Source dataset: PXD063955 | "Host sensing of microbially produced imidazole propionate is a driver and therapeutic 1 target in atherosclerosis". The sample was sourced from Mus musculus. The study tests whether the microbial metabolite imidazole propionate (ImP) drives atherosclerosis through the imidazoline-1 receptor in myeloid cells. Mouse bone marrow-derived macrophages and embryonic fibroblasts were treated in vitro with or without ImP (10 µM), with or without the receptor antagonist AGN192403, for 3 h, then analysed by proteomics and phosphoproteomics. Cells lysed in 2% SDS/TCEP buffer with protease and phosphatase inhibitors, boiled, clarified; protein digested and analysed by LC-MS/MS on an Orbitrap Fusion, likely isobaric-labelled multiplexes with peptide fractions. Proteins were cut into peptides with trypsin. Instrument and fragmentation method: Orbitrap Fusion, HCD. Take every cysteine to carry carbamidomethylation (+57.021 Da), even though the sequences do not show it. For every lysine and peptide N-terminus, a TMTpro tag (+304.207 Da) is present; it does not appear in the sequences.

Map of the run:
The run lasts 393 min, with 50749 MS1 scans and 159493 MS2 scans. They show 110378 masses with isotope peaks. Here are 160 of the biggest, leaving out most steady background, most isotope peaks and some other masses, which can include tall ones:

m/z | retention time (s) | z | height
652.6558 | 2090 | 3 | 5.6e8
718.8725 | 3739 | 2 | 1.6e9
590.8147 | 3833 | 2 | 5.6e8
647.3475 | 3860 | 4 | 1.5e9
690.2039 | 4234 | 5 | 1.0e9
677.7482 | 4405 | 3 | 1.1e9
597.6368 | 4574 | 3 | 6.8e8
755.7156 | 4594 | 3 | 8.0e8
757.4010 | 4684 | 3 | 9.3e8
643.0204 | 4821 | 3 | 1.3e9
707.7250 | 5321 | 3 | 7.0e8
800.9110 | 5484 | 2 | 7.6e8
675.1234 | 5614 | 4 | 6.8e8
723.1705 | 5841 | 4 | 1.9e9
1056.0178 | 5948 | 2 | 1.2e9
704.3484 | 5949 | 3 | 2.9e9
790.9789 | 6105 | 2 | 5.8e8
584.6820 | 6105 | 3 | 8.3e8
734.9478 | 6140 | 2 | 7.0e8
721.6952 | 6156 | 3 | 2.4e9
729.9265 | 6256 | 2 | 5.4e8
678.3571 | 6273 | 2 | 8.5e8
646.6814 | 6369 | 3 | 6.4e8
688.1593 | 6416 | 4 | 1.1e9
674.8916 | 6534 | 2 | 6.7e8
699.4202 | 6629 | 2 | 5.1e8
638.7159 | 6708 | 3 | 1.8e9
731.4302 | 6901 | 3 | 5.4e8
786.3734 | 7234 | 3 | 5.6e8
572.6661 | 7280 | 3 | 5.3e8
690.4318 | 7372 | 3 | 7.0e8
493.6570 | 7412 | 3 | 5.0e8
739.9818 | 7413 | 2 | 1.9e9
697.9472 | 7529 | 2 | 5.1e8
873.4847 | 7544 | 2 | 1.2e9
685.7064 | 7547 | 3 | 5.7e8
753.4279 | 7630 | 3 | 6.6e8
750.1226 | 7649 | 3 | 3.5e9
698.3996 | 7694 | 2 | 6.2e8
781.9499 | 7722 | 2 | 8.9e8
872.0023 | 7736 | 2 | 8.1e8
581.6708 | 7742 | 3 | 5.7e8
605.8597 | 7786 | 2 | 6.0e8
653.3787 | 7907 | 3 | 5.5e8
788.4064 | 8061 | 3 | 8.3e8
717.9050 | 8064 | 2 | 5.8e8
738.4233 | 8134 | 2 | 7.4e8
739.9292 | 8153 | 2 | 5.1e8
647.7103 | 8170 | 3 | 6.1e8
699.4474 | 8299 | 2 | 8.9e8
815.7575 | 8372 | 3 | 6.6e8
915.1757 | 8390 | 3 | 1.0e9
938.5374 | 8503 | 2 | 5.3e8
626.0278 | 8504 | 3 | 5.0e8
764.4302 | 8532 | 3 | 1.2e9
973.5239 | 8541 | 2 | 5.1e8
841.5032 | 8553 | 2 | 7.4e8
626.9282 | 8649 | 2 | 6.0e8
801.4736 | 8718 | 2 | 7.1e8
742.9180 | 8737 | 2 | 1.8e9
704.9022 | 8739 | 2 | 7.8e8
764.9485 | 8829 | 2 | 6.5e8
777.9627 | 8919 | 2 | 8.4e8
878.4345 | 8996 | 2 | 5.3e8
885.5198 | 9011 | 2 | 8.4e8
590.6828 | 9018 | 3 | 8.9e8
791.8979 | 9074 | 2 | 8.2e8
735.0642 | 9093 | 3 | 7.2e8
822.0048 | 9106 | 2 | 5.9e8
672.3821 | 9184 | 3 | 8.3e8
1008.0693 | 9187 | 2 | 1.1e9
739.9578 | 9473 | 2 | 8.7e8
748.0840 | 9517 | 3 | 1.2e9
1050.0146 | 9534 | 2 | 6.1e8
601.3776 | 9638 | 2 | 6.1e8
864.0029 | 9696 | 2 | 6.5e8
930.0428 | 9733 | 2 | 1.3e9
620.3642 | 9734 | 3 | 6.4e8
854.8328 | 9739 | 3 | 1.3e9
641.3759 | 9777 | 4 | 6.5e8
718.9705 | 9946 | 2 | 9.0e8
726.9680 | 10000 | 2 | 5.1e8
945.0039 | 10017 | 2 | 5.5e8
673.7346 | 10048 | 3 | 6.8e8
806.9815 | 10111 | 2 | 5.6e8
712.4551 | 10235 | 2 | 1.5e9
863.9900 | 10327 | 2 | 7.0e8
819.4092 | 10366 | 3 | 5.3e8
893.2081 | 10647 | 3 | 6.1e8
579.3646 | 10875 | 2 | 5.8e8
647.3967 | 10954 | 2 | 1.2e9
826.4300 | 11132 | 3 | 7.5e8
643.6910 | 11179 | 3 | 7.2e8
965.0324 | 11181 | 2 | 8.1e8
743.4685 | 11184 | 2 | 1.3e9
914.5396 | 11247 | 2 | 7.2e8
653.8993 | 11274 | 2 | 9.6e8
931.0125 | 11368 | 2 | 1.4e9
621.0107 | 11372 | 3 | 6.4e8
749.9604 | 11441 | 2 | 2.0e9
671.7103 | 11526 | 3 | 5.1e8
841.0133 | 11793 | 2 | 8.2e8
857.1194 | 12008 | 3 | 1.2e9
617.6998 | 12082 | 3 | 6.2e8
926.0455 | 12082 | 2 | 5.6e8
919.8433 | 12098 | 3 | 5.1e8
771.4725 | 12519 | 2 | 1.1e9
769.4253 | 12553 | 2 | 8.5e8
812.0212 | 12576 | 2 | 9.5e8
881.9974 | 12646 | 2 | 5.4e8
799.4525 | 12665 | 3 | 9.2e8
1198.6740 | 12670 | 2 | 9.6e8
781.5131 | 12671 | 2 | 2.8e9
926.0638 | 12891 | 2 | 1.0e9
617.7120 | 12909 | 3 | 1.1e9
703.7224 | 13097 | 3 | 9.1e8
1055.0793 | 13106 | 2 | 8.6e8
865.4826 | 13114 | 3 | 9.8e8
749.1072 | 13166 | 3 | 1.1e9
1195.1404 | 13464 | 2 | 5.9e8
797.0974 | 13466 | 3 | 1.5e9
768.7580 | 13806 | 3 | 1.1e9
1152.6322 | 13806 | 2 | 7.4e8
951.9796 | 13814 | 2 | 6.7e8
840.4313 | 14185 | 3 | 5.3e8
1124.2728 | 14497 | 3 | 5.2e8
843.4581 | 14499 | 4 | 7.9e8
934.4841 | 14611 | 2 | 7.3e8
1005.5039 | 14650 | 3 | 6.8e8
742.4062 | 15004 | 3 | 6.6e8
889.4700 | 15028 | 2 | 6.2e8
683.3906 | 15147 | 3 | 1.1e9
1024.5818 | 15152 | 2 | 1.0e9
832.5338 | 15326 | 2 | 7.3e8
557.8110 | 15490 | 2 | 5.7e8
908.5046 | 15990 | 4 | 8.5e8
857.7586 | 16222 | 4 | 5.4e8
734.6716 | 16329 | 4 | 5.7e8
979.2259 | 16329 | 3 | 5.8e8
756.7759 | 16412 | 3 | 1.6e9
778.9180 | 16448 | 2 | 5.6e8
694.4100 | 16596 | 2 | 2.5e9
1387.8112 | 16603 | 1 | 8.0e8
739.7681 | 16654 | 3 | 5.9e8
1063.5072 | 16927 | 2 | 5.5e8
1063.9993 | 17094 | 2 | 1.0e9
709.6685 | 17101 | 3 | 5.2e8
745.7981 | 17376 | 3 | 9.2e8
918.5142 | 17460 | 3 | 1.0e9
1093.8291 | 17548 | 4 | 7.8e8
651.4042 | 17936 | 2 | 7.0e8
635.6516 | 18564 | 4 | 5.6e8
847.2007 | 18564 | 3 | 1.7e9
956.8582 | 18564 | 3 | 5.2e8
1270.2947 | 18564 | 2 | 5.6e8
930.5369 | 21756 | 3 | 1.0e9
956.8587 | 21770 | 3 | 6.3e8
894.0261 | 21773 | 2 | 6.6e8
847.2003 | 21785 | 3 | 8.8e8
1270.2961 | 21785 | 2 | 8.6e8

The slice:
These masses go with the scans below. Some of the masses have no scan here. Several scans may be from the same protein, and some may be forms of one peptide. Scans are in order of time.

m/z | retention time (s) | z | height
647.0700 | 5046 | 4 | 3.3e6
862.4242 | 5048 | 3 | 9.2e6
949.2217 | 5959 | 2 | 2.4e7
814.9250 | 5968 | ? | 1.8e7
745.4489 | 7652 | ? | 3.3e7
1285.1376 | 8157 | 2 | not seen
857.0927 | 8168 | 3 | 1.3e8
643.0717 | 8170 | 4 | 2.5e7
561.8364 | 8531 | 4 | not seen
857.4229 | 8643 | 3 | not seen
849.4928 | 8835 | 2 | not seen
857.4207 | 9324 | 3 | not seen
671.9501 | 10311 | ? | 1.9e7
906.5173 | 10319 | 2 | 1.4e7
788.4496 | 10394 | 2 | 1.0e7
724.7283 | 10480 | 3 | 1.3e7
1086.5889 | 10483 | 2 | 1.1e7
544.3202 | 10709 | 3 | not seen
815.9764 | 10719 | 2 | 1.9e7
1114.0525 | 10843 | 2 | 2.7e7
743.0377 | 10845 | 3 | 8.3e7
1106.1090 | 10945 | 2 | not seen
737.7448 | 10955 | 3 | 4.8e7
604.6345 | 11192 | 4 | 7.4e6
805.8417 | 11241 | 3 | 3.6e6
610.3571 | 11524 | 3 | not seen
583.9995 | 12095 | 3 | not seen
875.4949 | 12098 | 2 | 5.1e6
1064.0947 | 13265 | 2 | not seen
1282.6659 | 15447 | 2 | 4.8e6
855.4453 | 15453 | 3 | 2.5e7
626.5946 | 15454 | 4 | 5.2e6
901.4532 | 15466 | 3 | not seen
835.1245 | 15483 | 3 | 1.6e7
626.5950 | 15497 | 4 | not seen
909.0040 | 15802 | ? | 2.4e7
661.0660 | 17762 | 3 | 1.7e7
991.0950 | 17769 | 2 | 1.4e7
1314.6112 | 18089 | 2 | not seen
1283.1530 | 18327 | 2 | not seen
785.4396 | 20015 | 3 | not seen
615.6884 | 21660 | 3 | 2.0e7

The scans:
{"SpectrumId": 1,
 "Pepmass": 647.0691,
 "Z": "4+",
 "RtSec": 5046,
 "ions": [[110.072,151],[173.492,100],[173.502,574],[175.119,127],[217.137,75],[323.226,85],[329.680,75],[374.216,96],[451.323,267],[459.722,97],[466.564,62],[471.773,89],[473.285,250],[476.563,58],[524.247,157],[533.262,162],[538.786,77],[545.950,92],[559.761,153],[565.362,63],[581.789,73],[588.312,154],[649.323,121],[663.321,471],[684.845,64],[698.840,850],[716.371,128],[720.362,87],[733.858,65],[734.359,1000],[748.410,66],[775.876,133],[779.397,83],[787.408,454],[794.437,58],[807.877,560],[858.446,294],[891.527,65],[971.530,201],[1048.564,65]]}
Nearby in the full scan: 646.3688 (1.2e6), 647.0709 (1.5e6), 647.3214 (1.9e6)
ID: ADRDESSPYAAM[Oxidation]LAAQDVAQR (prob. 99%)
Fragment ions: [(175.119, "y1"), (374.216, "y3"), (473.285, "y4"), (533.262, "b7 2+"), (581.789, "b8 2+"), (588.312, "y5"), (663.321, "b9 2+"), (698.840, "b10 2+"), (716.371, "y6"), (734.359, "b11 2+"), (787.408, "y7"), (807.877, "b12 2+"), (858.446, "y8"), (971.530, "y9")]

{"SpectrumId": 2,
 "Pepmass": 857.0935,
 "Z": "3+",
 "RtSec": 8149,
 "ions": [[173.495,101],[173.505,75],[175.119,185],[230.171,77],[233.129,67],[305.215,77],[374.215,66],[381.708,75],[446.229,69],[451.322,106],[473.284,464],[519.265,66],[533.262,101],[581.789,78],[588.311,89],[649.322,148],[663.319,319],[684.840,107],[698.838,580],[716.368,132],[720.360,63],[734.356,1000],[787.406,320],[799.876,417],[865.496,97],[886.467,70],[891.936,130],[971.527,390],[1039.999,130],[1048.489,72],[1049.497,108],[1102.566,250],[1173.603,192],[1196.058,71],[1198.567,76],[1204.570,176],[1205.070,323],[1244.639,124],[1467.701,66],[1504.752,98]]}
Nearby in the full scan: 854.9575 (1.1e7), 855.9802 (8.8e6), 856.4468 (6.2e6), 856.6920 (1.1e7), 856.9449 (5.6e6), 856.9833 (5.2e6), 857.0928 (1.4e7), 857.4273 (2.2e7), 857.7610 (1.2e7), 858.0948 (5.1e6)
Against scan 1, this peptide measures about 15.99 Da lighter. Shared peaks include that scan's b11 2+, y1, y3, y4, y5, y6, y7 and y9. Shifted by that mass, divided by the ion's charge: scan 1's b12 2+ to 799.876.
ID: ADRDESSPYAAMLAAQDVAQR (prob. 99%)
Fragment ions: [(175.119, "y1"), (305.215, "tag ion"), (374.215, "y3"), (381.708, "b4 2+"), (446.229, "b5 2+"), (473.284, "y4"), (533.262, "b7 2+"), (581.789, "b8 2+"), (588.311, "y5"), (663.319, "b9 2+"), (698.838, "b10 2+"), (716.368, "y6"), (734.356, "b11 2+"), (787.406, "y7"), (799.876, "b12 2+"), (891.936, "b14 2+"), (971.527, "y9"), (1039.999, "y19 2+"), (1048.489, "b7-NH3"), (1102.566, "y10"), (1173.603, "y11"), (1244.639, "y12"), (1467.701, "b11"), (1504.752, "y14")]

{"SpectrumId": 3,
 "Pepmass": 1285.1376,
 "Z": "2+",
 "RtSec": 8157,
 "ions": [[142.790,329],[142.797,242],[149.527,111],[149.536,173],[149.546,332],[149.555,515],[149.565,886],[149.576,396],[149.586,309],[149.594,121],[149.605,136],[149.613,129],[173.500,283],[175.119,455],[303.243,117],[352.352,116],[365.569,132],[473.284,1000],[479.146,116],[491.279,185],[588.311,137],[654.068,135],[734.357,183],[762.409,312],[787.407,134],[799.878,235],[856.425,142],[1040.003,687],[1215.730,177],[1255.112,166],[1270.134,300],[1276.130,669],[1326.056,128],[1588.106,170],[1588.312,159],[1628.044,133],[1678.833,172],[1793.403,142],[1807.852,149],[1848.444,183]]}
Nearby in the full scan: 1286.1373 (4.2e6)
Same neutral mass as scan 2, in a different charge state and at about the same time. The peaks in common include scan 2's b11 2+, b12 2+, y1, y4, y5, y7 and y19 2+.
ID: ADRDESSPYAAMLAAQDVAQR (prob. 99%)
Fragment ions: [(175.119, "y1"), (473.284, "y4"), (491.279, "b2"), (588.311, "y5"), (734.357, "b11 2+"), (762.409, "b4"), (787.407, "y7"), (799.878, "b12 2+"), (856.425, "b13 2+"), (1040.003, "y19 2+"), (1276.130, "prec-H2O 2+"), (1678.833, "y16"), (1807.852, "y17")]

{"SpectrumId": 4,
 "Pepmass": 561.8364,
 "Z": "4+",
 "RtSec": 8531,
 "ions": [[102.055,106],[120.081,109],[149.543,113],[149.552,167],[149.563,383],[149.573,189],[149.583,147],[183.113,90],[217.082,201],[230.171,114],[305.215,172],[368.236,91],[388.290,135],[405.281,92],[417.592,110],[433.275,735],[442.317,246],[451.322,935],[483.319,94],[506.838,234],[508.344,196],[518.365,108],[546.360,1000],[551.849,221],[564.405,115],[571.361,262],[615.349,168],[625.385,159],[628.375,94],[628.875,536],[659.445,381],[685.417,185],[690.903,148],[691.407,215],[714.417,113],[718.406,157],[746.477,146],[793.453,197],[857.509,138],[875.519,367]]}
ID: QLLSELDEEKK (prob. 99%)
Fragment ions: [(102.055, "E immonium"), (217.082, "int(SE)"), (305.215, "tag ion"), (405.281, "a1"), (433.275, "b1"), (442.317, "y2 2+"), (451.322, "y1"), (506.838, "y3 2+"), (518.365, "a2"), (546.360, "b2"), (571.361, "y4 2+"), (628.875, "y5 2+"), (659.445, "b3"), (685.417, "y6 2+"), (746.477, "b4"), (793.453, "y8 2+"), (857.509, "b5-H2O"), (875.519, "b5")]

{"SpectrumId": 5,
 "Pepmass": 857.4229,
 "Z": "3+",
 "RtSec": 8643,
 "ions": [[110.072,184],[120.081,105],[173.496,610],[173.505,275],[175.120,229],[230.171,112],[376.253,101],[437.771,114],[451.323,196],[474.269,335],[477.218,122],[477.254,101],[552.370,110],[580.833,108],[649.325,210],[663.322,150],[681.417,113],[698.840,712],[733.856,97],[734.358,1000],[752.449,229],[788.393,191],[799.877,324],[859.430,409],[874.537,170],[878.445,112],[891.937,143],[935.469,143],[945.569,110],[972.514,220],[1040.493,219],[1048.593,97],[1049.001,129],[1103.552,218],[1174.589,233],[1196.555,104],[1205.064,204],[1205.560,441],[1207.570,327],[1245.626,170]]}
Compared with scan 3, this peptide measures about 0.99 Da heavier. Recurring here: that scan's b11 2+, b12 2+ and y1. Shifted by that mass, divided by the ion's charge: scan 3's y4 to 474.269, y7 to 788.393, y19 2+ to 1040.493.
ID: ADRDESSPYAAMLAAQDVAQ[Deamidated]R (prob. 95%)
Fragment ions: [(175.120, "y1"), (376.253, "b1"), (474.269, "y4"), (663.322, "b9 2+"), (698.840, "b10 2+"), (734.358, "b11 2+"), (788.393, "y7"), (799.877, "b12 2+"), (859.430, "y8"), (891.937, "b14 2+"), (972.514, "y9"), (1040.493, "y19 2+"), (1049.001, "b17 2+"), (1103.552, "y10"), (1174.589, "y11"), (1245.626, "y12")]

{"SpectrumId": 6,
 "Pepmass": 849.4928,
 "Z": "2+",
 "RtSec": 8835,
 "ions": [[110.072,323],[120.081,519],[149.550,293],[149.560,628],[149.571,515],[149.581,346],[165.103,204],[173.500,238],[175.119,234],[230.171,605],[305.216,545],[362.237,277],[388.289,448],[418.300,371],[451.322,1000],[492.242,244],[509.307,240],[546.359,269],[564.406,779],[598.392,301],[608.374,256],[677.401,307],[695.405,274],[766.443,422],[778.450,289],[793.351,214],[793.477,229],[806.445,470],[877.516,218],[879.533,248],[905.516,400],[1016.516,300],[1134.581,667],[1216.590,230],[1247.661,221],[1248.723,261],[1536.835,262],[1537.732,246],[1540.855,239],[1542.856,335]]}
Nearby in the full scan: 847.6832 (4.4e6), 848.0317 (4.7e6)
ID: LQMEVNDIK (prob. 99%)
Fragment ions: [(305.216, "tag ion"), (418.300, "b1"), (451.322, "y1"), (546.359, "b2"), (564.406, "y2"), (677.401, "b3"), (778.450, "a4"), (793.477, "y4"), (806.445, "b4"), (877.516, "a5"), (905.516, "b5"), (1134.581, "b7"), (1247.661, "b8")]

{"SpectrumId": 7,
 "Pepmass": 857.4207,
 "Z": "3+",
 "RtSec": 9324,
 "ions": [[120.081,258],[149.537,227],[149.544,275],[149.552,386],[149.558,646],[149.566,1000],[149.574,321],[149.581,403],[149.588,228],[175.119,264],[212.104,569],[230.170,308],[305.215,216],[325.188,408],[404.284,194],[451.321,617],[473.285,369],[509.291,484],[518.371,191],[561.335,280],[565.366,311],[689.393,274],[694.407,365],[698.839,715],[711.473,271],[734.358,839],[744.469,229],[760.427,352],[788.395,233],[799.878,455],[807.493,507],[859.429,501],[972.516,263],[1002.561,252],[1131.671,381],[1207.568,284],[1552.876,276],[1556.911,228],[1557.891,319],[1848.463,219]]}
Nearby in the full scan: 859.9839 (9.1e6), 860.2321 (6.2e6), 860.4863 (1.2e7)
Same precursor as scan 5, but 11 min later. A modification may sit on another residue here, which would move the fragments between the two sites. The peaks in common include scan 5's b10 2+, b11 2+, b12 2+, y1, y7, y8 and y9.
ID: ADRDESSPYAAMLAAQ[Deamidated]DVAQR (prob. 85%)
Fragment ions: [(175.119, "y1"), (305.215, "tag ion"), (473.285, "y4"), (698.839, "b10 2+"), (734.358, "b11 2+"), (788.395, "y7"), (799.878, "b12 2+"), (859.429, "y8"), (972.516, "y9")]

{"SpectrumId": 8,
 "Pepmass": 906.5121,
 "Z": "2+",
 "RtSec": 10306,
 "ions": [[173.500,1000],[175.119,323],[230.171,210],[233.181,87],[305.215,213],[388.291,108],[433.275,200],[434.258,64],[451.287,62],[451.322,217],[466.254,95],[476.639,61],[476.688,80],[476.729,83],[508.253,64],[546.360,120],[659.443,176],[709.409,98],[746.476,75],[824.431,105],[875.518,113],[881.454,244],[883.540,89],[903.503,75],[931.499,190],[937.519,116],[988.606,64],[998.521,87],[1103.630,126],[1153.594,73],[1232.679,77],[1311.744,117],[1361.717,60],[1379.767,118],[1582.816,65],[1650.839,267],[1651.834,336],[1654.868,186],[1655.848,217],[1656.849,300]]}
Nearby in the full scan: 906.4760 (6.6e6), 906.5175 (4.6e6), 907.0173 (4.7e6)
Compared with scan 4, the neutral mass is about 432.31 Da lighter. Shared peaks include scan 4's b1, b2, b3, b4, b5 and y1.
ID: QLLSELDEEK (prob. 99%)
Fragment ions: [(305.215, "tag ion"), (433.275, "b1"), (451.322, "y1"), (546.360, "b2"), (659.443, "b3"), (709.409, "y3"), (746.476, "b4"), (824.431, "y4"), (875.518, "b5"), (937.519, "y5"), (988.606, "b6"), (1103.630, "b7"), (1153.594, "y7"), (1232.679, "b8"), (1361.717, "b9"), (1379.767, "y9")]

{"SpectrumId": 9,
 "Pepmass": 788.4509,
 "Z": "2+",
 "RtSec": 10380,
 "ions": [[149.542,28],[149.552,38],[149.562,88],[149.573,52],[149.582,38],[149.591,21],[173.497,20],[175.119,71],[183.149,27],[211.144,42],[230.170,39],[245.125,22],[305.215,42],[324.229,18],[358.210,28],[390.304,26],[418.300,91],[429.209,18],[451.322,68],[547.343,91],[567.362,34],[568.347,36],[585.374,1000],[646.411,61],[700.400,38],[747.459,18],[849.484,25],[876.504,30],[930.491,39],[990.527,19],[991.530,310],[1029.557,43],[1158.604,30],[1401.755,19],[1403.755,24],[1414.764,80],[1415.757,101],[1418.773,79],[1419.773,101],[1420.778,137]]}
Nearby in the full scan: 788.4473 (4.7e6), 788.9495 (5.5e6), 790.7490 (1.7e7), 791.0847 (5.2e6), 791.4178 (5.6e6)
ID: LEVTEDPLLSR (prob. 99%)
Fragment ions: [(175.119, "y1"), (183.149, "int(PL-CO)"), (211.144, "int(PL)"), (245.125, "y2-NH3"), (305.215, "tag ion"), (324.229, "int(PLL)"), (358.210, "y3-NH3"), (390.304, "a1"), (418.300, "b1"), (547.343, "b2"), (567.362, "y5-H2O"), (568.347, "y5-NH3"), (585.374, "y5"), (646.411, "b3"), (700.400, "y6"), (747.459, "b4"), (876.504, "b5"), (930.491, "y8"), (991.530, "b6"), (1029.557, "y9"), (1158.604, "y10")]

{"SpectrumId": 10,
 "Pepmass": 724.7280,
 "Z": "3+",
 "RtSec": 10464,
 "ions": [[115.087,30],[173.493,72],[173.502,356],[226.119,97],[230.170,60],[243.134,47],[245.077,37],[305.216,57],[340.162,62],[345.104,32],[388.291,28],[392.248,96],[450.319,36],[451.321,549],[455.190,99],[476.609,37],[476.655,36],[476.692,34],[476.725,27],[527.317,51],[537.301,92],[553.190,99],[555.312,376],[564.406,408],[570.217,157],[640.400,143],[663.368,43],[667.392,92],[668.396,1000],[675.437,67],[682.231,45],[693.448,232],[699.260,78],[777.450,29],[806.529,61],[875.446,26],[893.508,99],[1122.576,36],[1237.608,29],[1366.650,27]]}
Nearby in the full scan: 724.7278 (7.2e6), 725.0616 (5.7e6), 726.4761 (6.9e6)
ID: SYLPQNDDELELK (prob. 99%)
Fragment ions: [(226.119, "int(PQ)"), (243.134, "int(EL)"), (245.077, "int(DE)"), (305.216, "tag ion"), (340.162, "int(PQN)"), (345.104, "int(NDD)"), (392.248, "b1"), (451.321, "y1"), (455.190, "int(PQND)"), (527.317, "a2"), (537.301, "b2-H2O"), (555.312, "b2"), (564.406, "y2"), (570.217, "int(PQNDD)"), (640.400, "a3"), (668.396, "b3"), (675.437, "y3-H2O"), (693.448, "y3"), (699.260, "int(PQNDDE)"), (806.529, "y4"), (893.508, "b5"), (1122.576, "b7"), (1237.608, "b8"), (1366.650, "b9")]

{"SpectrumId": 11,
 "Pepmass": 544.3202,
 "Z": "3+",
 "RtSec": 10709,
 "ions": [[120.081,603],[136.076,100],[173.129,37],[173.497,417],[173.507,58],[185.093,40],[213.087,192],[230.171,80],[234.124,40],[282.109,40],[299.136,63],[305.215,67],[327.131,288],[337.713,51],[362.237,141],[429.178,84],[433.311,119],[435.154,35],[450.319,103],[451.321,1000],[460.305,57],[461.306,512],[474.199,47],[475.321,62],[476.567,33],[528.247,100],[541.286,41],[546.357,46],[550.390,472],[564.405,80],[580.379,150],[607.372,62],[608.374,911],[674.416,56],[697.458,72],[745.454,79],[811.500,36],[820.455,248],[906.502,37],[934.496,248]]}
ID: GVFPDNFVK (prob. 99%)
Fragment ions: [(120.081, "F immonium"), (185.093, "int(PD-CO)"), (213.087, "int(PD)"), (305.215, "tag ion"), (327.131, "int(PDN)"), (362.237, "b1"), (433.311, "a2"), (451.321, "y1"), (461.306, "b2"), (474.199, "int(FPDN)"), (550.390, "y2"), (580.379, "a3"), (608.374, "b3"), (697.458, "y3"), (811.500, "y4"), (820.455, "b5"), (906.502, "a6"), (934.496, "b6")]

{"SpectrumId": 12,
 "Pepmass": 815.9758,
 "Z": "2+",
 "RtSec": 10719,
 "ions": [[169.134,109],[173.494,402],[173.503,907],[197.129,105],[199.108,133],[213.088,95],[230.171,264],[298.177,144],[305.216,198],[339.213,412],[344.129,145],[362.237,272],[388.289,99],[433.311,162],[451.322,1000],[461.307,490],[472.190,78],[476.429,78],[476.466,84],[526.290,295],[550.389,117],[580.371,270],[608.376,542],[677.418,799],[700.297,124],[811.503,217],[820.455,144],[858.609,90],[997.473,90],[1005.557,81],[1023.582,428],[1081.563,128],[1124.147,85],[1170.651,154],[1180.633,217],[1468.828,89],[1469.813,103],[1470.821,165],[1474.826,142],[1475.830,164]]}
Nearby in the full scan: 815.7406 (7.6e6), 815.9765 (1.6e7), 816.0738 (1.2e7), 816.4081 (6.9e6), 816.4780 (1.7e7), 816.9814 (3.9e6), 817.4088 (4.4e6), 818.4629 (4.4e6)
Same neutral mass as scan 11, at another charge and at about the same time. Recurring here: scan 11's b1, b2, b3, b5, y1, y2 and y4.
ID: GVFPDNFVK (prob. 99%)
Fragment ions: [(213.088, "int(PD)"), (305.216, "tag ion"), (362.237, "b1"), (433.311, "a2"), (451.322, "y1"), (461.307, "b2"), (550.389, "y2"), (608.376, "b3"), (811.503, "y4"), (820.455, "b5"), (1023.582, "y6"), (1081.563, "b7"), (1170.651, "y7"), (1180.633, "b8")]

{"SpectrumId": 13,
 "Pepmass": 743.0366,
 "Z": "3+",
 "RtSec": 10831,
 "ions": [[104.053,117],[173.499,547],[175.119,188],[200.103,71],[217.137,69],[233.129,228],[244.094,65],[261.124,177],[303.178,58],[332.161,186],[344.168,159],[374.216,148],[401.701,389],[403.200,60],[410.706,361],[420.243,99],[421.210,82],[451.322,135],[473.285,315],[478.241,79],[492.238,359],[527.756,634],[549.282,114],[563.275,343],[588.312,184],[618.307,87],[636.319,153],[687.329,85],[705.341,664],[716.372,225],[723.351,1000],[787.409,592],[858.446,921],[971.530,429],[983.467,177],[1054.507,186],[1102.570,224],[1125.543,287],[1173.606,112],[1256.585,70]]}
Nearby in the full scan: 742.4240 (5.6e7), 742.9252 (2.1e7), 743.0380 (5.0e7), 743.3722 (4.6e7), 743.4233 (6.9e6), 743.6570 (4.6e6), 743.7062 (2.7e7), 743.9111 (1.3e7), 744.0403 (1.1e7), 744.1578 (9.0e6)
Against scan 2, this peptide measures about 342.17 Da lighter. The peaks in common include that scan's y3, y4, y5, y6, y7, y9, y10 and y11. Shifted by that mass: that scan's b11 to 1125.543 (b8 here).
ID: DESSPYAAMLAAQDVAQR (prob. 99%)
Fragment ions: [(104.053, "M immonium"), (175.119, "y1"), (200.103, "int(AQ)"), (233.129, "int(PY-CO)"), (244.094, "int(QD)"), (261.124, "int(PY)"), (303.178, "y2"), (332.161, "int(PYA)"), (374.216, "y3"), (403.200, "int(PYAA)"), (420.243, "b1"), (421.210, "y8-NH3 2+"), (473.285, "y4"), (549.282, "b2"), (588.312, "y5"), (618.307, "b3-H2O"), (636.319, "b3"), (705.341, "b4-H2O"), (716.372, "y6"), (723.351, "b4"), (787.409, "y7"), (858.446, "y8"), (971.530, "y9"), (983.467, "b6"), (1054.507, "b7"), (1102.570, "y10"), (1125.543, "b8"), (1173.606, "y11"), (1256.585, "b9")]

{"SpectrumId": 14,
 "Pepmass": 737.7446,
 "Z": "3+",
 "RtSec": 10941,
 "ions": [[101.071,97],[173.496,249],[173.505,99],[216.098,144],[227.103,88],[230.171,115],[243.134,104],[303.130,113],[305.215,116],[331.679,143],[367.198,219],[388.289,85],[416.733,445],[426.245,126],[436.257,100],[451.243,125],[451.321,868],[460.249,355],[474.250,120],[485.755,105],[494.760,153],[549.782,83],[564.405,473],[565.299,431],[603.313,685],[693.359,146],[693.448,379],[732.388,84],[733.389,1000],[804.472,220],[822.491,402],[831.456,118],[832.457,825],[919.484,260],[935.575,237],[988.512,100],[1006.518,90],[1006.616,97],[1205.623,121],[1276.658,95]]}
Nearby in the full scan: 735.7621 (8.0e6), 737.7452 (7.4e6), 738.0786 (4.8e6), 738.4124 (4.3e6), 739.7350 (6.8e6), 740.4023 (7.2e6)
ID: MEPAVSSQAAIEELK (prob. 99%)
Fragment ions: [(101.071, "Q immonium"), (216.098, "int(SQ)"), (227.103, "int(EP)"), (243.134, "int(IE)"), (303.130, "int(SSQ)"), (305.215, "tag ion"), (436.257, "b1"), (451.321, "y1"), (564.405, "y2"), (565.299, "b2"), (693.448, "y3"), (733.389, "b4"), (822.491, "y4"), (832.457, "b5"), (919.484, "b6"), (935.575, "y5"), (988.512, "b7-H2O"), (1006.518, "b7"), (1006.616, "y6"), (1205.623, "b9"), (1276.658, "b10")]

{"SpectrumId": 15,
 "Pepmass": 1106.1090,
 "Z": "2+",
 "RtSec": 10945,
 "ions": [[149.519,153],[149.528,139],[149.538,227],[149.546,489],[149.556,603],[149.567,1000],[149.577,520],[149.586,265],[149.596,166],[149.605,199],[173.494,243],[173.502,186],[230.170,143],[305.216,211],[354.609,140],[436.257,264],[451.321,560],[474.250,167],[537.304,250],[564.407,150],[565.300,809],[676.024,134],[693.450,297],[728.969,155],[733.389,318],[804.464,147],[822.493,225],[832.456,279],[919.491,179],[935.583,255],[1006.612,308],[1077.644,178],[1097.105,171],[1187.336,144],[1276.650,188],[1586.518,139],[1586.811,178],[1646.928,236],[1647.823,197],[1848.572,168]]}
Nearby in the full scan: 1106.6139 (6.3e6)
Same neutral mass as scan 14, in a different charge state and at about the same time. Shared peaks include that scan's b6, b10, y1, y2, y3, y4, y5 and y6.
ID: MEPAVSSQAAIEELK (prob. 99%)
Fragment ions: [(305.216, "tag ion"), (436.257, "b1"), (451.321, "y1"), (537.304, "a2"), (564.407, "y2"), (565.300, "b2"), (693.450, "y3"), (733.389, "b4"), (804.464, "a5"), (822.493, "y4"), (832.456, "b5"), (919.491, "b6"), (935.583, "y5"), (1006.612, "y6"), (1077.644, "y7"), (1097.105, "prec-H2O 2+"), (1276.650, "b10"), (1646.928, "y13"), (1647.823, "b13")]

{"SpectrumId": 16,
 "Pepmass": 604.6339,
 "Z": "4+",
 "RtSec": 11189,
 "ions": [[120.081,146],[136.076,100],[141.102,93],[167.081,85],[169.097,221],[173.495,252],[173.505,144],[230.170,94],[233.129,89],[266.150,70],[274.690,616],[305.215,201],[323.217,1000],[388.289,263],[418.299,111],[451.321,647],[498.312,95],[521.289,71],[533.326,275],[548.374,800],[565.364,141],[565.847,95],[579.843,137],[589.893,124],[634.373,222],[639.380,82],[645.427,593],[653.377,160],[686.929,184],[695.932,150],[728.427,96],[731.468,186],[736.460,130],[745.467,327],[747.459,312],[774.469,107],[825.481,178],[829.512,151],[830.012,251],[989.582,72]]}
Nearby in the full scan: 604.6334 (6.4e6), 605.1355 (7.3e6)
ID: LDLQKPSVPAIPPK (prob. 99%)
Fragment ions: [(141.102, "int(PA-CO)"), (169.097, "int(PA)"), (274.690, "y2 2+"), (305.215, "tag ion"), (323.217, "y3 2+"), (418.299, "b1"), (451.321, "y1"), (533.326, "b2"), (548.374, "y2"), (645.427, "y3"), (686.929, "b7-H2O 2+"), (695.932, "b7 2+"), (736.460, "b8-H2O 2+"), (745.467, "b8 2+"), (774.469, "b4"), (829.512, "b10 2+"), (830.012, "b10 2+ isotope")]
Probably mixed in: TDLLLEPYNK, charge 3, m/z 605.36; its peaks: b2 521.289, y2 565.364, b3 634.373, y3 728.427, b4 747.459, y4 825.481, b6 989.582

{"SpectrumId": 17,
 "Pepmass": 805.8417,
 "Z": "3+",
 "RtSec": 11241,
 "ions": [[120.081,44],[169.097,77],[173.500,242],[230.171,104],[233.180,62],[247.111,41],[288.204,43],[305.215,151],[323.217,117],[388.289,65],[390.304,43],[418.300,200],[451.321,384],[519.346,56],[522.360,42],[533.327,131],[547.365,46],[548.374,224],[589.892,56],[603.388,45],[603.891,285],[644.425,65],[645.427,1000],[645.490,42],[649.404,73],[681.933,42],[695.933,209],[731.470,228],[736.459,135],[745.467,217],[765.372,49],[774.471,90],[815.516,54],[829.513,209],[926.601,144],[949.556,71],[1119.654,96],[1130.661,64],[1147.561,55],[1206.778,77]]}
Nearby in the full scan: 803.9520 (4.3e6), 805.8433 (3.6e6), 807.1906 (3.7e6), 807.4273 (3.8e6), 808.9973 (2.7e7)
The same neutral mass as scan 16, at another charge. Shared peaks include scan 16's b4, b7 2+, b8 2+, b10 2+, y1, y2, y3 and y3 2+.
ID: LDLQKPSVPAIPPK (prob. 99%)
Fragment ions: [(169.097, "int(PA)"), (305.215, "tag ion"), (323.217, "y3 2+"), (390.304, "a1"), (418.300, "b1"), (451.321, "y1"), (533.327, "b2"), (548.374, "y2"), (603.891, "b5 2+"), (645.427, "y3"), (695.933, "b7 2+"), (736.459, "b8-H2O 2+"), (745.467, "b8 2+"), (774.471, "b4"), (829.513, "b10 2+"), (926.601, "y6"), (1206.778, "b5")]

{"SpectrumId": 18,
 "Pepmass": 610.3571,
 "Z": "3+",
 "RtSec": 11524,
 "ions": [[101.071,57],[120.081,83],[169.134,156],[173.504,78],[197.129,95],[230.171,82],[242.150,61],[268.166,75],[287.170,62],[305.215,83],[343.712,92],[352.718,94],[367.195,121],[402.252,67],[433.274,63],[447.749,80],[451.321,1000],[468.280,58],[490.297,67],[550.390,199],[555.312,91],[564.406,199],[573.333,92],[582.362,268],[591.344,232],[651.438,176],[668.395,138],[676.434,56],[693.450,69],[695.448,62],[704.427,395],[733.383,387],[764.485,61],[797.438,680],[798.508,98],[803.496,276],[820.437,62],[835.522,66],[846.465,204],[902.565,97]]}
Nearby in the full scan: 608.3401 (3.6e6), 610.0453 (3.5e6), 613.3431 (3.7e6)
ID: no confident match

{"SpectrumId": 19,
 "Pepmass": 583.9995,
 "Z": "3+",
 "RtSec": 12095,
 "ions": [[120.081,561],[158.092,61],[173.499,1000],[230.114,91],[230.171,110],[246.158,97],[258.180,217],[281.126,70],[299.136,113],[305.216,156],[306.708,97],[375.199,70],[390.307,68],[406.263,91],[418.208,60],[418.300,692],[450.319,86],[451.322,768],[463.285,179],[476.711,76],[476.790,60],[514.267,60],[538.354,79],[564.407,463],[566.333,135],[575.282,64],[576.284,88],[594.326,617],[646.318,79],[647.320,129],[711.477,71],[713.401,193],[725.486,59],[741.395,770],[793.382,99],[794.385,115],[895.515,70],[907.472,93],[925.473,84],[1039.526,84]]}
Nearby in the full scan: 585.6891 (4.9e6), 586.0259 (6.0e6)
ID: TGMFPSNFIK (prob. 99%)
Fragment ions: [(120.081, "F immonium"), (281.126, "int(PSN-H2O)"), (299.136, "int(PSN)"), (305.216, "tag ion"), (406.263, "b1"), (451.322, "y1"), (463.285, "b2"), (564.407, "y2"), (566.333, "a3"), (594.326, "b3"), (711.477, "y3"), (713.401, "a4"), (741.395, "b4"), (907.472, "b6-H2O"), (925.473, "b6"), (1039.526, "b7")]

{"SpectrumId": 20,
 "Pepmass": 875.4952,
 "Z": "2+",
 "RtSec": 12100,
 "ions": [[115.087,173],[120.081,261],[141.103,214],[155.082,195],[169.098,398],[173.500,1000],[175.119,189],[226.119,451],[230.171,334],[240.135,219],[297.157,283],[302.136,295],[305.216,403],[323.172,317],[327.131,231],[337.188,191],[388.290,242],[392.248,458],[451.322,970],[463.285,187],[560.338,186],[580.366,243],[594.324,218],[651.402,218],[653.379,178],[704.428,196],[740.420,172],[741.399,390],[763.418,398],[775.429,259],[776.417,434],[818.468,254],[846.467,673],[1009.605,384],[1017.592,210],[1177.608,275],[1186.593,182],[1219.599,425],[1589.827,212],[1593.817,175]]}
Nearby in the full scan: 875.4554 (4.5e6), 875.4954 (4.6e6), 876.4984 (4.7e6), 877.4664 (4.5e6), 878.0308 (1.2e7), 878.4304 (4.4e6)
The same neutral mass as scan 19, at another charge and at about the same time. Shared peaks include scan 19's b2, b3, b4 and y1.
ID: TGMFPSNFIK (prob. 99%)
Fragment ions: [(120.081, "F immonium"), (305.216, "tag ion"), (451.322, "y1"), (463.285, "b2"), (594.324, "b3"), (741.399, "b4"), (1009.605, "y6"), (1186.593, "b8")]

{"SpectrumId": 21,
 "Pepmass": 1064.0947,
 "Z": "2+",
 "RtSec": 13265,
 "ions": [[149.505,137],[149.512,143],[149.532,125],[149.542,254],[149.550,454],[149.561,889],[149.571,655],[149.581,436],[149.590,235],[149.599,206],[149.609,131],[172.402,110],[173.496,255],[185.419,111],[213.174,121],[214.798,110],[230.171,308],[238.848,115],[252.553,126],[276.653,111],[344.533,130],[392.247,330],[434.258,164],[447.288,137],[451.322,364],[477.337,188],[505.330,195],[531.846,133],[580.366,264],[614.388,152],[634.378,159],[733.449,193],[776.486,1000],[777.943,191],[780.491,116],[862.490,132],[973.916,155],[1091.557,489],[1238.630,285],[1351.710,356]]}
ID: SIEVENDFLPVEK (prob. 99%)
Fragment ions: [(392.247, "b1"), (451.322, "y1"), (477.337, "a2"), (505.330, "b2"), (580.366, "y2"), (634.378, "b3"), (733.449, "b4"), (776.486, "y4"), (862.490, "b5"), (1091.557, "b7"), (1238.630, "b8"), (1351.710, "b9")]

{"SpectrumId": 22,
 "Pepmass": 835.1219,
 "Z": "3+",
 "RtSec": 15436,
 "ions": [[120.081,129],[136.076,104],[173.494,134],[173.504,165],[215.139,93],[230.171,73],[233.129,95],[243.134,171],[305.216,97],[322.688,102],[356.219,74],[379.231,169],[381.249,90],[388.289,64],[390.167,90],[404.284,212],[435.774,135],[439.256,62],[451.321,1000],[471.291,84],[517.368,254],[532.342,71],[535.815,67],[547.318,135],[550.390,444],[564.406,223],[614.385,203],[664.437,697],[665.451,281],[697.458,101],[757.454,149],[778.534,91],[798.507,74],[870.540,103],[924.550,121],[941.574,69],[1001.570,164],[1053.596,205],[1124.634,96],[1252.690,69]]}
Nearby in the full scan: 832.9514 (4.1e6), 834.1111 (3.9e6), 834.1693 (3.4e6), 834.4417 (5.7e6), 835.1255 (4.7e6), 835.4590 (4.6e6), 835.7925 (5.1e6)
ID: VIFPYEAQNDDELTIK (prob. 99%)
Fragment ions: [(120.081, "F immonium"), (136.076, "Y immonium"), (215.139, "int(LT)"), (243.134, "int(EL)"), (305.216, "tag ion"), (390.167, "int(PYE)"), (404.284, "b1"), (451.321, "y1"), (517.368, "b2"), (564.406, "y2"), (664.437, "b3"), (665.451, "y3"), (778.534, "y4"), (924.550, "b5"), (1053.596, "b6"), (1124.634, "b7"), (1252.690, "b8")]

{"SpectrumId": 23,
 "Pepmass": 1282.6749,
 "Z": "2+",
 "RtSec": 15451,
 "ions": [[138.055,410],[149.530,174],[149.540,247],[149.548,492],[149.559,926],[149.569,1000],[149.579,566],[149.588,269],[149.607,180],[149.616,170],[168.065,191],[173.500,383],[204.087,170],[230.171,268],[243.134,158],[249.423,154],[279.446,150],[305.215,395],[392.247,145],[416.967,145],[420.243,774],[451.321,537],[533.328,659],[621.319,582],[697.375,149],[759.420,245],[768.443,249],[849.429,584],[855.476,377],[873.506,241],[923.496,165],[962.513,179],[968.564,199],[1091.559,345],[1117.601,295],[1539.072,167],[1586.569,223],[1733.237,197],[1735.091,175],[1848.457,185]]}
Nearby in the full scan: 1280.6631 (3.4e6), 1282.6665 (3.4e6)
ID: SNDIDLEGFDSVISSTEK (prob. 90%)
Fragment ions: [(305.215, "tag ion"), (392.247, "b1"), (451.321, "y1"), (621.319, "b3"), (768.443, "y4"), (849.429, "b5"), (855.476, "y5"), (962.513, "b6"), (968.564, "y6"), (1091.559, "b7")]

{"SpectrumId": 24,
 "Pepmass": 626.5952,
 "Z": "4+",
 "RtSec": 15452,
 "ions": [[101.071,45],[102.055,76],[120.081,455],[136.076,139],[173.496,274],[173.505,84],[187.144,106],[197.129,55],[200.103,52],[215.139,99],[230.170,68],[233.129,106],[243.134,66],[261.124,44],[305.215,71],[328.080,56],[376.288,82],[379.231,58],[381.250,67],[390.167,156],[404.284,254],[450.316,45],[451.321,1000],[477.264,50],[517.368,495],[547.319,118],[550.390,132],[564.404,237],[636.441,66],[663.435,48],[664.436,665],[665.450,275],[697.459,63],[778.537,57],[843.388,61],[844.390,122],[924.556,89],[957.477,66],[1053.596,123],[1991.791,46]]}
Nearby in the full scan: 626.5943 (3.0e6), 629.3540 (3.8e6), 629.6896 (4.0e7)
The same neutral mass as scan 22, at another charge and at about the same time. The peaks in common include scan 22's b2, b3, b5, b6, y1, y2, y3 and y4.
ID: VIFPYEAQNDDELTIK (prob. 99%)
Fragment ions: [(101.071, "Q immonium"), (102.055, "E immonium"), (120.081, "F immonium"), (136.076, "Y immonium"), (187.144, "int(LT-CO)"), (197.129, "int(LT-H2O)"), (200.103, "int(AQ)"), (215.139, "int(LT)"), (233.129, "int(PY-CO)"), (243.134, "int(EL)"), (261.124, "int(PY)"), (305.215, "tag ion"), (376.288, "a1"), (390.167, "int(PYE)"), (404.284, "b1"), (451.321, "y1"), (517.368, "b2"), (564.404, "y2"), (636.441, "a3"), (664.436, "b3"), (665.450, "y3"), (778.537, "y4"), (924.556, "b5"), (1053.596, "b6")]

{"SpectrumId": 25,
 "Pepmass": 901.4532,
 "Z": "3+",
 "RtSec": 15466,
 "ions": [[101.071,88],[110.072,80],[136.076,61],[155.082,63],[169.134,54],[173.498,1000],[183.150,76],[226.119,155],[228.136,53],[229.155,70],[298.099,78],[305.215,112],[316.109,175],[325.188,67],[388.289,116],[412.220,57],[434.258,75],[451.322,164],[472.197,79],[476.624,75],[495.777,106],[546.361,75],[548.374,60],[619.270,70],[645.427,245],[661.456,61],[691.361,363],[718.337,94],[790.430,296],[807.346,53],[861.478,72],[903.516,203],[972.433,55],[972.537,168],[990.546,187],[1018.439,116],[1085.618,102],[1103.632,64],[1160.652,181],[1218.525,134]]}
ID: EEQVISLGPQVAEGENVFGVCH (prob. 99%)
Fragment ions: [(101.071, "Q immonium"), (110.072, "H immonium"), (155.082, "int(GP)"), (226.119, "int(PQ)"), (228.136, "int(QV)"), (298.099, "y2-H2O"), (305.215, "tag ion"), (316.109, "y2"), (325.188, "int(PQV)"), (434.258, "b1"), (472.197, "y4"), (619.270, "y5"), (691.361, "b3"), (718.337, "y6"), (790.430, "b4"), (903.516, "b5"), (972.537, "b6-H2O"), (990.546, "b6"), (1018.439, "y9"), (1085.618, "b7-H2O"), (1103.632, "b7"), (1160.652, "b8"), (1218.525, "y11")]

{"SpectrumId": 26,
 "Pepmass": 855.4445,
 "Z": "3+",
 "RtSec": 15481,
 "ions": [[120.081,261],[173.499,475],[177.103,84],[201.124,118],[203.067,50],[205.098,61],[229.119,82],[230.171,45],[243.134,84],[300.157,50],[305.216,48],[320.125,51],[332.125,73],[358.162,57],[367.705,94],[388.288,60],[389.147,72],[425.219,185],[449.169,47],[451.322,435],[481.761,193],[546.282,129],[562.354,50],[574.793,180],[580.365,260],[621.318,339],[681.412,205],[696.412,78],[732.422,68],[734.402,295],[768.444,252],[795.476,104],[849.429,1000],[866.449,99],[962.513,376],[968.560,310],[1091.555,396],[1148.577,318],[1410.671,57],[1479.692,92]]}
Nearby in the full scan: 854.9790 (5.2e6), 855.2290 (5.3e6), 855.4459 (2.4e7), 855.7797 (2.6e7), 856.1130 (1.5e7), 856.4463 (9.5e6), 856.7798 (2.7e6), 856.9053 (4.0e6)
The same neutral mass as scan 23, in a different charge state and at about the same time. Shared peaks include that scan's b3, b5, b6, b7, y1, y4 and y6.
ID: SNDIDLEGFDSVISSTEK (prob. 99%)
Fragment ions: [(120.081, "F immonium"), (177.103, "int(GF-CO)"), (201.124, "int(IS)"), (203.067, "int(DS)"), (205.098, "int(GF)"), (229.119, "int(DI)"), (243.134, "int(LE)"), (300.157, "int(LEG)"), (305.216, "tag ion"), (320.125, "int(GFD)"), (358.162, "int(DLE)"), (449.169, "int(EGFD)"), (451.322, "y1"), (562.354, "y2-H2O"), (580.365, "y2"), (621.318, "b3"), (681.412, "y3"), (734.402, "b4"), (768.444, "y4"), (849.429, "b5"), (962.513, "b6"), (968.560, "y6"), (1091.555, "b7"), (1148.577, "b8"), (1410.671, "b10"), (1479.692, "b11-H2O")]

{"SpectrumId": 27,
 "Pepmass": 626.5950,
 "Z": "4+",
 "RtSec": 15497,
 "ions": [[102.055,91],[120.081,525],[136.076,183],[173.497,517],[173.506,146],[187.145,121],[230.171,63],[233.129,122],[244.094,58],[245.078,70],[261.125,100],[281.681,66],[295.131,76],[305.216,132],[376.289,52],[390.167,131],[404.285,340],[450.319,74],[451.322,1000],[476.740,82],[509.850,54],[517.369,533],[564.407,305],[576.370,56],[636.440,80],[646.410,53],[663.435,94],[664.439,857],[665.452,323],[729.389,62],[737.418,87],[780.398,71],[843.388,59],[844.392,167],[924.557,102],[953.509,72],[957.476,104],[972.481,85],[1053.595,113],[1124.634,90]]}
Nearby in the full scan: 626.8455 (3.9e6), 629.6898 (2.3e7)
Same precursor as scan 24. The peaks in common include scan 24's b1, b2, b3, b5, b6, y1, y2 and y3.
ID: VIFPYEAQNDDELTIK (prob. 99%)
Fragment ions: [(102.055, "E immonium"), (120.081, "F immonium"), (136.076, "Y immonium"), (233.129, "int(PY-CO)"), (245.078, "int(DE)"), (261.125, "int(PY)"), (305.216, "tag ion"), (376.289, "a1"), (390.167, "int(PYE)"), (404.285, "b1"), (451.322, "y1"), (517.369, "b2"), (564.407, "y2"), (636.440, "a3"), (664.439, "b3"), (665.452, "y3"), (924.557, "b5"), (1053.595, "b6"), (1124.634, "b7")]

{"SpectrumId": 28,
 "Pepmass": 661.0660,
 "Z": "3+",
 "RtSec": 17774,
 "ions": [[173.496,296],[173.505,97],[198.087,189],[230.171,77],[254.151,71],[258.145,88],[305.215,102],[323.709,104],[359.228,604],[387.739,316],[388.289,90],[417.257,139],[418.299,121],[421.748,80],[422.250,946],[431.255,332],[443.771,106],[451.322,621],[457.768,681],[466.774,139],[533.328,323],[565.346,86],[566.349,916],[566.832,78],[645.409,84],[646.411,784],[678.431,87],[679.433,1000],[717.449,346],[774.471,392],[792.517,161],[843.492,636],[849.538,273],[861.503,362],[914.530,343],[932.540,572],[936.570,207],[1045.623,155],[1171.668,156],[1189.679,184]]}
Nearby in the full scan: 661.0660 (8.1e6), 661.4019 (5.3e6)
ID: IDLAGSALSGILDK (prob. 99%)
Fragment ions: [(258.145, "int(LSG)"), (305.215, "tag ion"), (418.299, "b1"), (451.322, "y1"), (533.328, "b2"), (566.349, "y2"), (646.411, "b3"), (679.433, "y3"), (717.449, "b4"), (774.471, "b5"), (792.517, "y4"), (843.492, "b6-H2O"), (849.538, "y5"), (861.503, "b6"), (914.530, "b7-H2O"), (932.540, "b7"), (936.570, "y6"), (1045.623, "b8"), (1171.668, "b10-H2O"), (1189.679, "b10")]

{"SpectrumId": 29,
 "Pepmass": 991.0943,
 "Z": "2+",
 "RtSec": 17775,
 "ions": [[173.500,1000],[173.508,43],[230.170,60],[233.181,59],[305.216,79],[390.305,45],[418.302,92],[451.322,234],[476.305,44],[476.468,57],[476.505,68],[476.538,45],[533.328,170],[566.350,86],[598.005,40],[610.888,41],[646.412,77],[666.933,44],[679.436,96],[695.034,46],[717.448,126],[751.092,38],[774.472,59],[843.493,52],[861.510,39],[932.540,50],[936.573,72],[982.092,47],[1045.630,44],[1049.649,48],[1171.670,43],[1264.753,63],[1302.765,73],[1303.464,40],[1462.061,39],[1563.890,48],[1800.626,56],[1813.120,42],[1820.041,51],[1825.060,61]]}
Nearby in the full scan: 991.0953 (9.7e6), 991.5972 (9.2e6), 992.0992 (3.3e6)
The same neutral mass as scan 28, at another charge and at about the same time. Recurring here: that scan's b5, b6, b7, b8, y1, y2, y3 and y6.
ID: IDLAGSALSGILDK (prob. 99%)
Fragment ions: [(305.216, "tag ion"), (390.305, "a1"), (418.302, "b1"), (451.322, "y1"), (533.328, "b2"), (566.350, "y2"), (646.412, "b3"), (679.436, "y3"), (717.448, "b4"), (774.472, "b5"), (843.493, "b6-H2O"), (861.510, "b6"), (932.540, "b7"), (936.573, "y6"), (982.092, "prec-H2O 2+"), (1045.630, "b8"), (1049.649, "y7"), (1171.670, "b10-H2O"), (1264.753, "y10"), (1302.765, "b11"), (1563.890, "y13")]

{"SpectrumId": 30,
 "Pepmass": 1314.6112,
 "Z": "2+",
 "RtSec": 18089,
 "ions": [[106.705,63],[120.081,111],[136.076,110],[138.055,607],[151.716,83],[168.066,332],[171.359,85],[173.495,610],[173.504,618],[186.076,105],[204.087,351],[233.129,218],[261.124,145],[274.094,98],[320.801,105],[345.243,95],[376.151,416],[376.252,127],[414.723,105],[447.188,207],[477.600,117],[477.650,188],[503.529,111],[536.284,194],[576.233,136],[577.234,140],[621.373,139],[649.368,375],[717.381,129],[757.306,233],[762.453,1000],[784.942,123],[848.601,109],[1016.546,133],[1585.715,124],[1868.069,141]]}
ID: unidentified

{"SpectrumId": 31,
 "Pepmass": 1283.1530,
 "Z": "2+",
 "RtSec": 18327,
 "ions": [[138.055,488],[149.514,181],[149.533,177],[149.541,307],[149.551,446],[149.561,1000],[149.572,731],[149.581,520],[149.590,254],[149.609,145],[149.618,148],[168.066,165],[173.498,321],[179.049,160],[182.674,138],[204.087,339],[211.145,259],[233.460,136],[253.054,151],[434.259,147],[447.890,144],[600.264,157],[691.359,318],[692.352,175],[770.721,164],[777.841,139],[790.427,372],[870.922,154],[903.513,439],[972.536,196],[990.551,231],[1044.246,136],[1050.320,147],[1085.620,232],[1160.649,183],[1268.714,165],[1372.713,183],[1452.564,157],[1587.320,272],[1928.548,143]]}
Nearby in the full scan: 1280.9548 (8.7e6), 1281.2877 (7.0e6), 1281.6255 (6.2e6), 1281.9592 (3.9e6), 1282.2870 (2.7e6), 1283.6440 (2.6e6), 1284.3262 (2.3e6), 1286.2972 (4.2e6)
Compared with scan 25, the neutral mass is about 137.05 Da lighter. Recurring here: scan 25's b1, b3, b4, b5, b6 and b8.
ID: EEQVISLGPQVAEGENVFGVC (prob. 90%)
Fragment ions: [(179.049, "y1"), (434.259, "b1"), (691.359, "b3"), (790.427, "b4"), (903.513, "b5"), (972.536, "b6-H2O"), (990.551, "b6"), (1085.620, "b7-H2O"), (1160.649, "b8")]

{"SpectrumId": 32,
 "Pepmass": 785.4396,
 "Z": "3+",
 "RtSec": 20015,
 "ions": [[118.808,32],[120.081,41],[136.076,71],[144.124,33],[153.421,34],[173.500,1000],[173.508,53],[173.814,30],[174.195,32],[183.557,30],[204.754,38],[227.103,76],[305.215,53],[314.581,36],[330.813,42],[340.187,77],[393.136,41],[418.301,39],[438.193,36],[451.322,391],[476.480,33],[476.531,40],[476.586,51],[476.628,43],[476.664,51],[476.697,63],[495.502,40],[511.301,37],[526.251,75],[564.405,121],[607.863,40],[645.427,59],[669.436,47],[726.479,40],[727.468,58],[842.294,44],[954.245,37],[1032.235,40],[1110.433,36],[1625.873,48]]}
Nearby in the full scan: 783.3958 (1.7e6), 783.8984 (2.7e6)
ID: unassigned

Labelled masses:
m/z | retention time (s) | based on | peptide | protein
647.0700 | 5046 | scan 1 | ADRDESSPYAAM[Oxidation]LAAQDVAQR | Rps14
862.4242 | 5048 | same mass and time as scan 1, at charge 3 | ADRDESSPYAAM[Oxidation]LAAQDVAQR | Rps14
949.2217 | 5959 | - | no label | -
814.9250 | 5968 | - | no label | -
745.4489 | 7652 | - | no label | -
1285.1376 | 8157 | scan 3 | ADRDESSPYAAMLAAQDVAQR | Rps14
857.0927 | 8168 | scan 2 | ADRDESSPYAAMLAAQDVAQR | Rps14
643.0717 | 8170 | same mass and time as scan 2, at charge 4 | ADRDESSPYAAMLAAQDVAQR | Rps14
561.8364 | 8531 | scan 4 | QLLSELDEEKK | Sh3kbp1
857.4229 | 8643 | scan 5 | ADRDESSPYAAMLAAQDVAQ[Deamidated]R | Rps14
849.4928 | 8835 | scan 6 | LQMEVNDIK | Sh3kbp1
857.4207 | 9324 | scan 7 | ADRDESSPYAAMLAAQ[Deamidated]DVAQR | Rps14
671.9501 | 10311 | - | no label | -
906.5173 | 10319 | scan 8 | QLLSELDEEK | Sh3kbp1
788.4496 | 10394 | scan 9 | LEVTEDPLLSR | Mxra8
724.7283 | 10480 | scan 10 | SYLPQNDDELELK | Sh3kbp1
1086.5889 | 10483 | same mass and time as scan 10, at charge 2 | SYLPQNDDELELK | Sh3kbp1
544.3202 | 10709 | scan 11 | GVFPDNFVK | Sh3kbp1
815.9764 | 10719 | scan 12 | GVFPDNFVK | Sh3kbp1
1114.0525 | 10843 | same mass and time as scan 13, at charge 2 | DESSPYAAMLAAQDVAQR | Rps14
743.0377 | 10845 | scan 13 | DESSPYAAMLAAQDVAQR | Rps14
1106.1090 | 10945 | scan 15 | MEPAVSSQAAIEELK | Sh3kbp1
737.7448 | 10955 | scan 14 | MEPAVSSQAAIEELK | Sh3kbp1
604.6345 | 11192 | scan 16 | LDLQKPSVPAIPPK | Sh3kbp1
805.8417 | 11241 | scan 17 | LDLQKPSVPAIPPK | Sh3kbp1
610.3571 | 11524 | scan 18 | no label | -
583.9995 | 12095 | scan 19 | TGMFPSNFIK | Sh3kbp1
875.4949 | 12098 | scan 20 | TGMFPSNFIK | Sh3kbp1
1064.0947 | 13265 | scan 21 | SIEVENDFLPVEK | Sh3kbp1
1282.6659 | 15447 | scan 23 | SNDIDLEGFDSVISSTEK | Sh3kbp1
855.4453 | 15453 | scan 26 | SNDIDLEGFDSVISSTEK | Sh3kbp1
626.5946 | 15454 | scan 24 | VIFPYEAQNDDELTIK | Sh3kbp1
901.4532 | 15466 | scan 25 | EEQVISLGPQVAEGENVFGVCH | Rps14
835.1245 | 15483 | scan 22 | VIFPYEAQNDDELTIK | Sh3kbp1
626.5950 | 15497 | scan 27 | VIFPYEAQNDDELTIK | Sh3kbp1
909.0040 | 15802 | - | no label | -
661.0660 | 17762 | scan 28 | IDLAGSALSGILDK | Sh3kbp1
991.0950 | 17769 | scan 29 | IDLAGSALSGILDK | Sh3kbp1
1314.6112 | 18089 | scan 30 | no label | -
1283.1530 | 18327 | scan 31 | EEQVISLGPQVAEGENVFGVC | Rps14
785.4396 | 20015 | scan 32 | no label | -
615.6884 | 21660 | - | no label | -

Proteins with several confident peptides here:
- Scans 1, 2, 3, 5, 7, 13, 25 and 31: 4 peptides of Small ribosomal subunit protein uS11 (Rps14, P62264). These scans cover residues 11-32 and 64-84 of its 151 residues.
- Scans 4, 6, 8, 10, 11, 12, 14, 15, 16, 17, 19, 20, 21, 22, 23, 24, 26, 27, 28 and 29: 12 peptides of SH3 domain-containing kinase-binding protein 1 (Sh3kbp1, Q8R550). These scans cover residues 108-120, 144-153, 274-286, 318-333, 360-368, 432-445, 483-496, 502-519, 643-657, 680-690 and 695-703 of its 709 residues.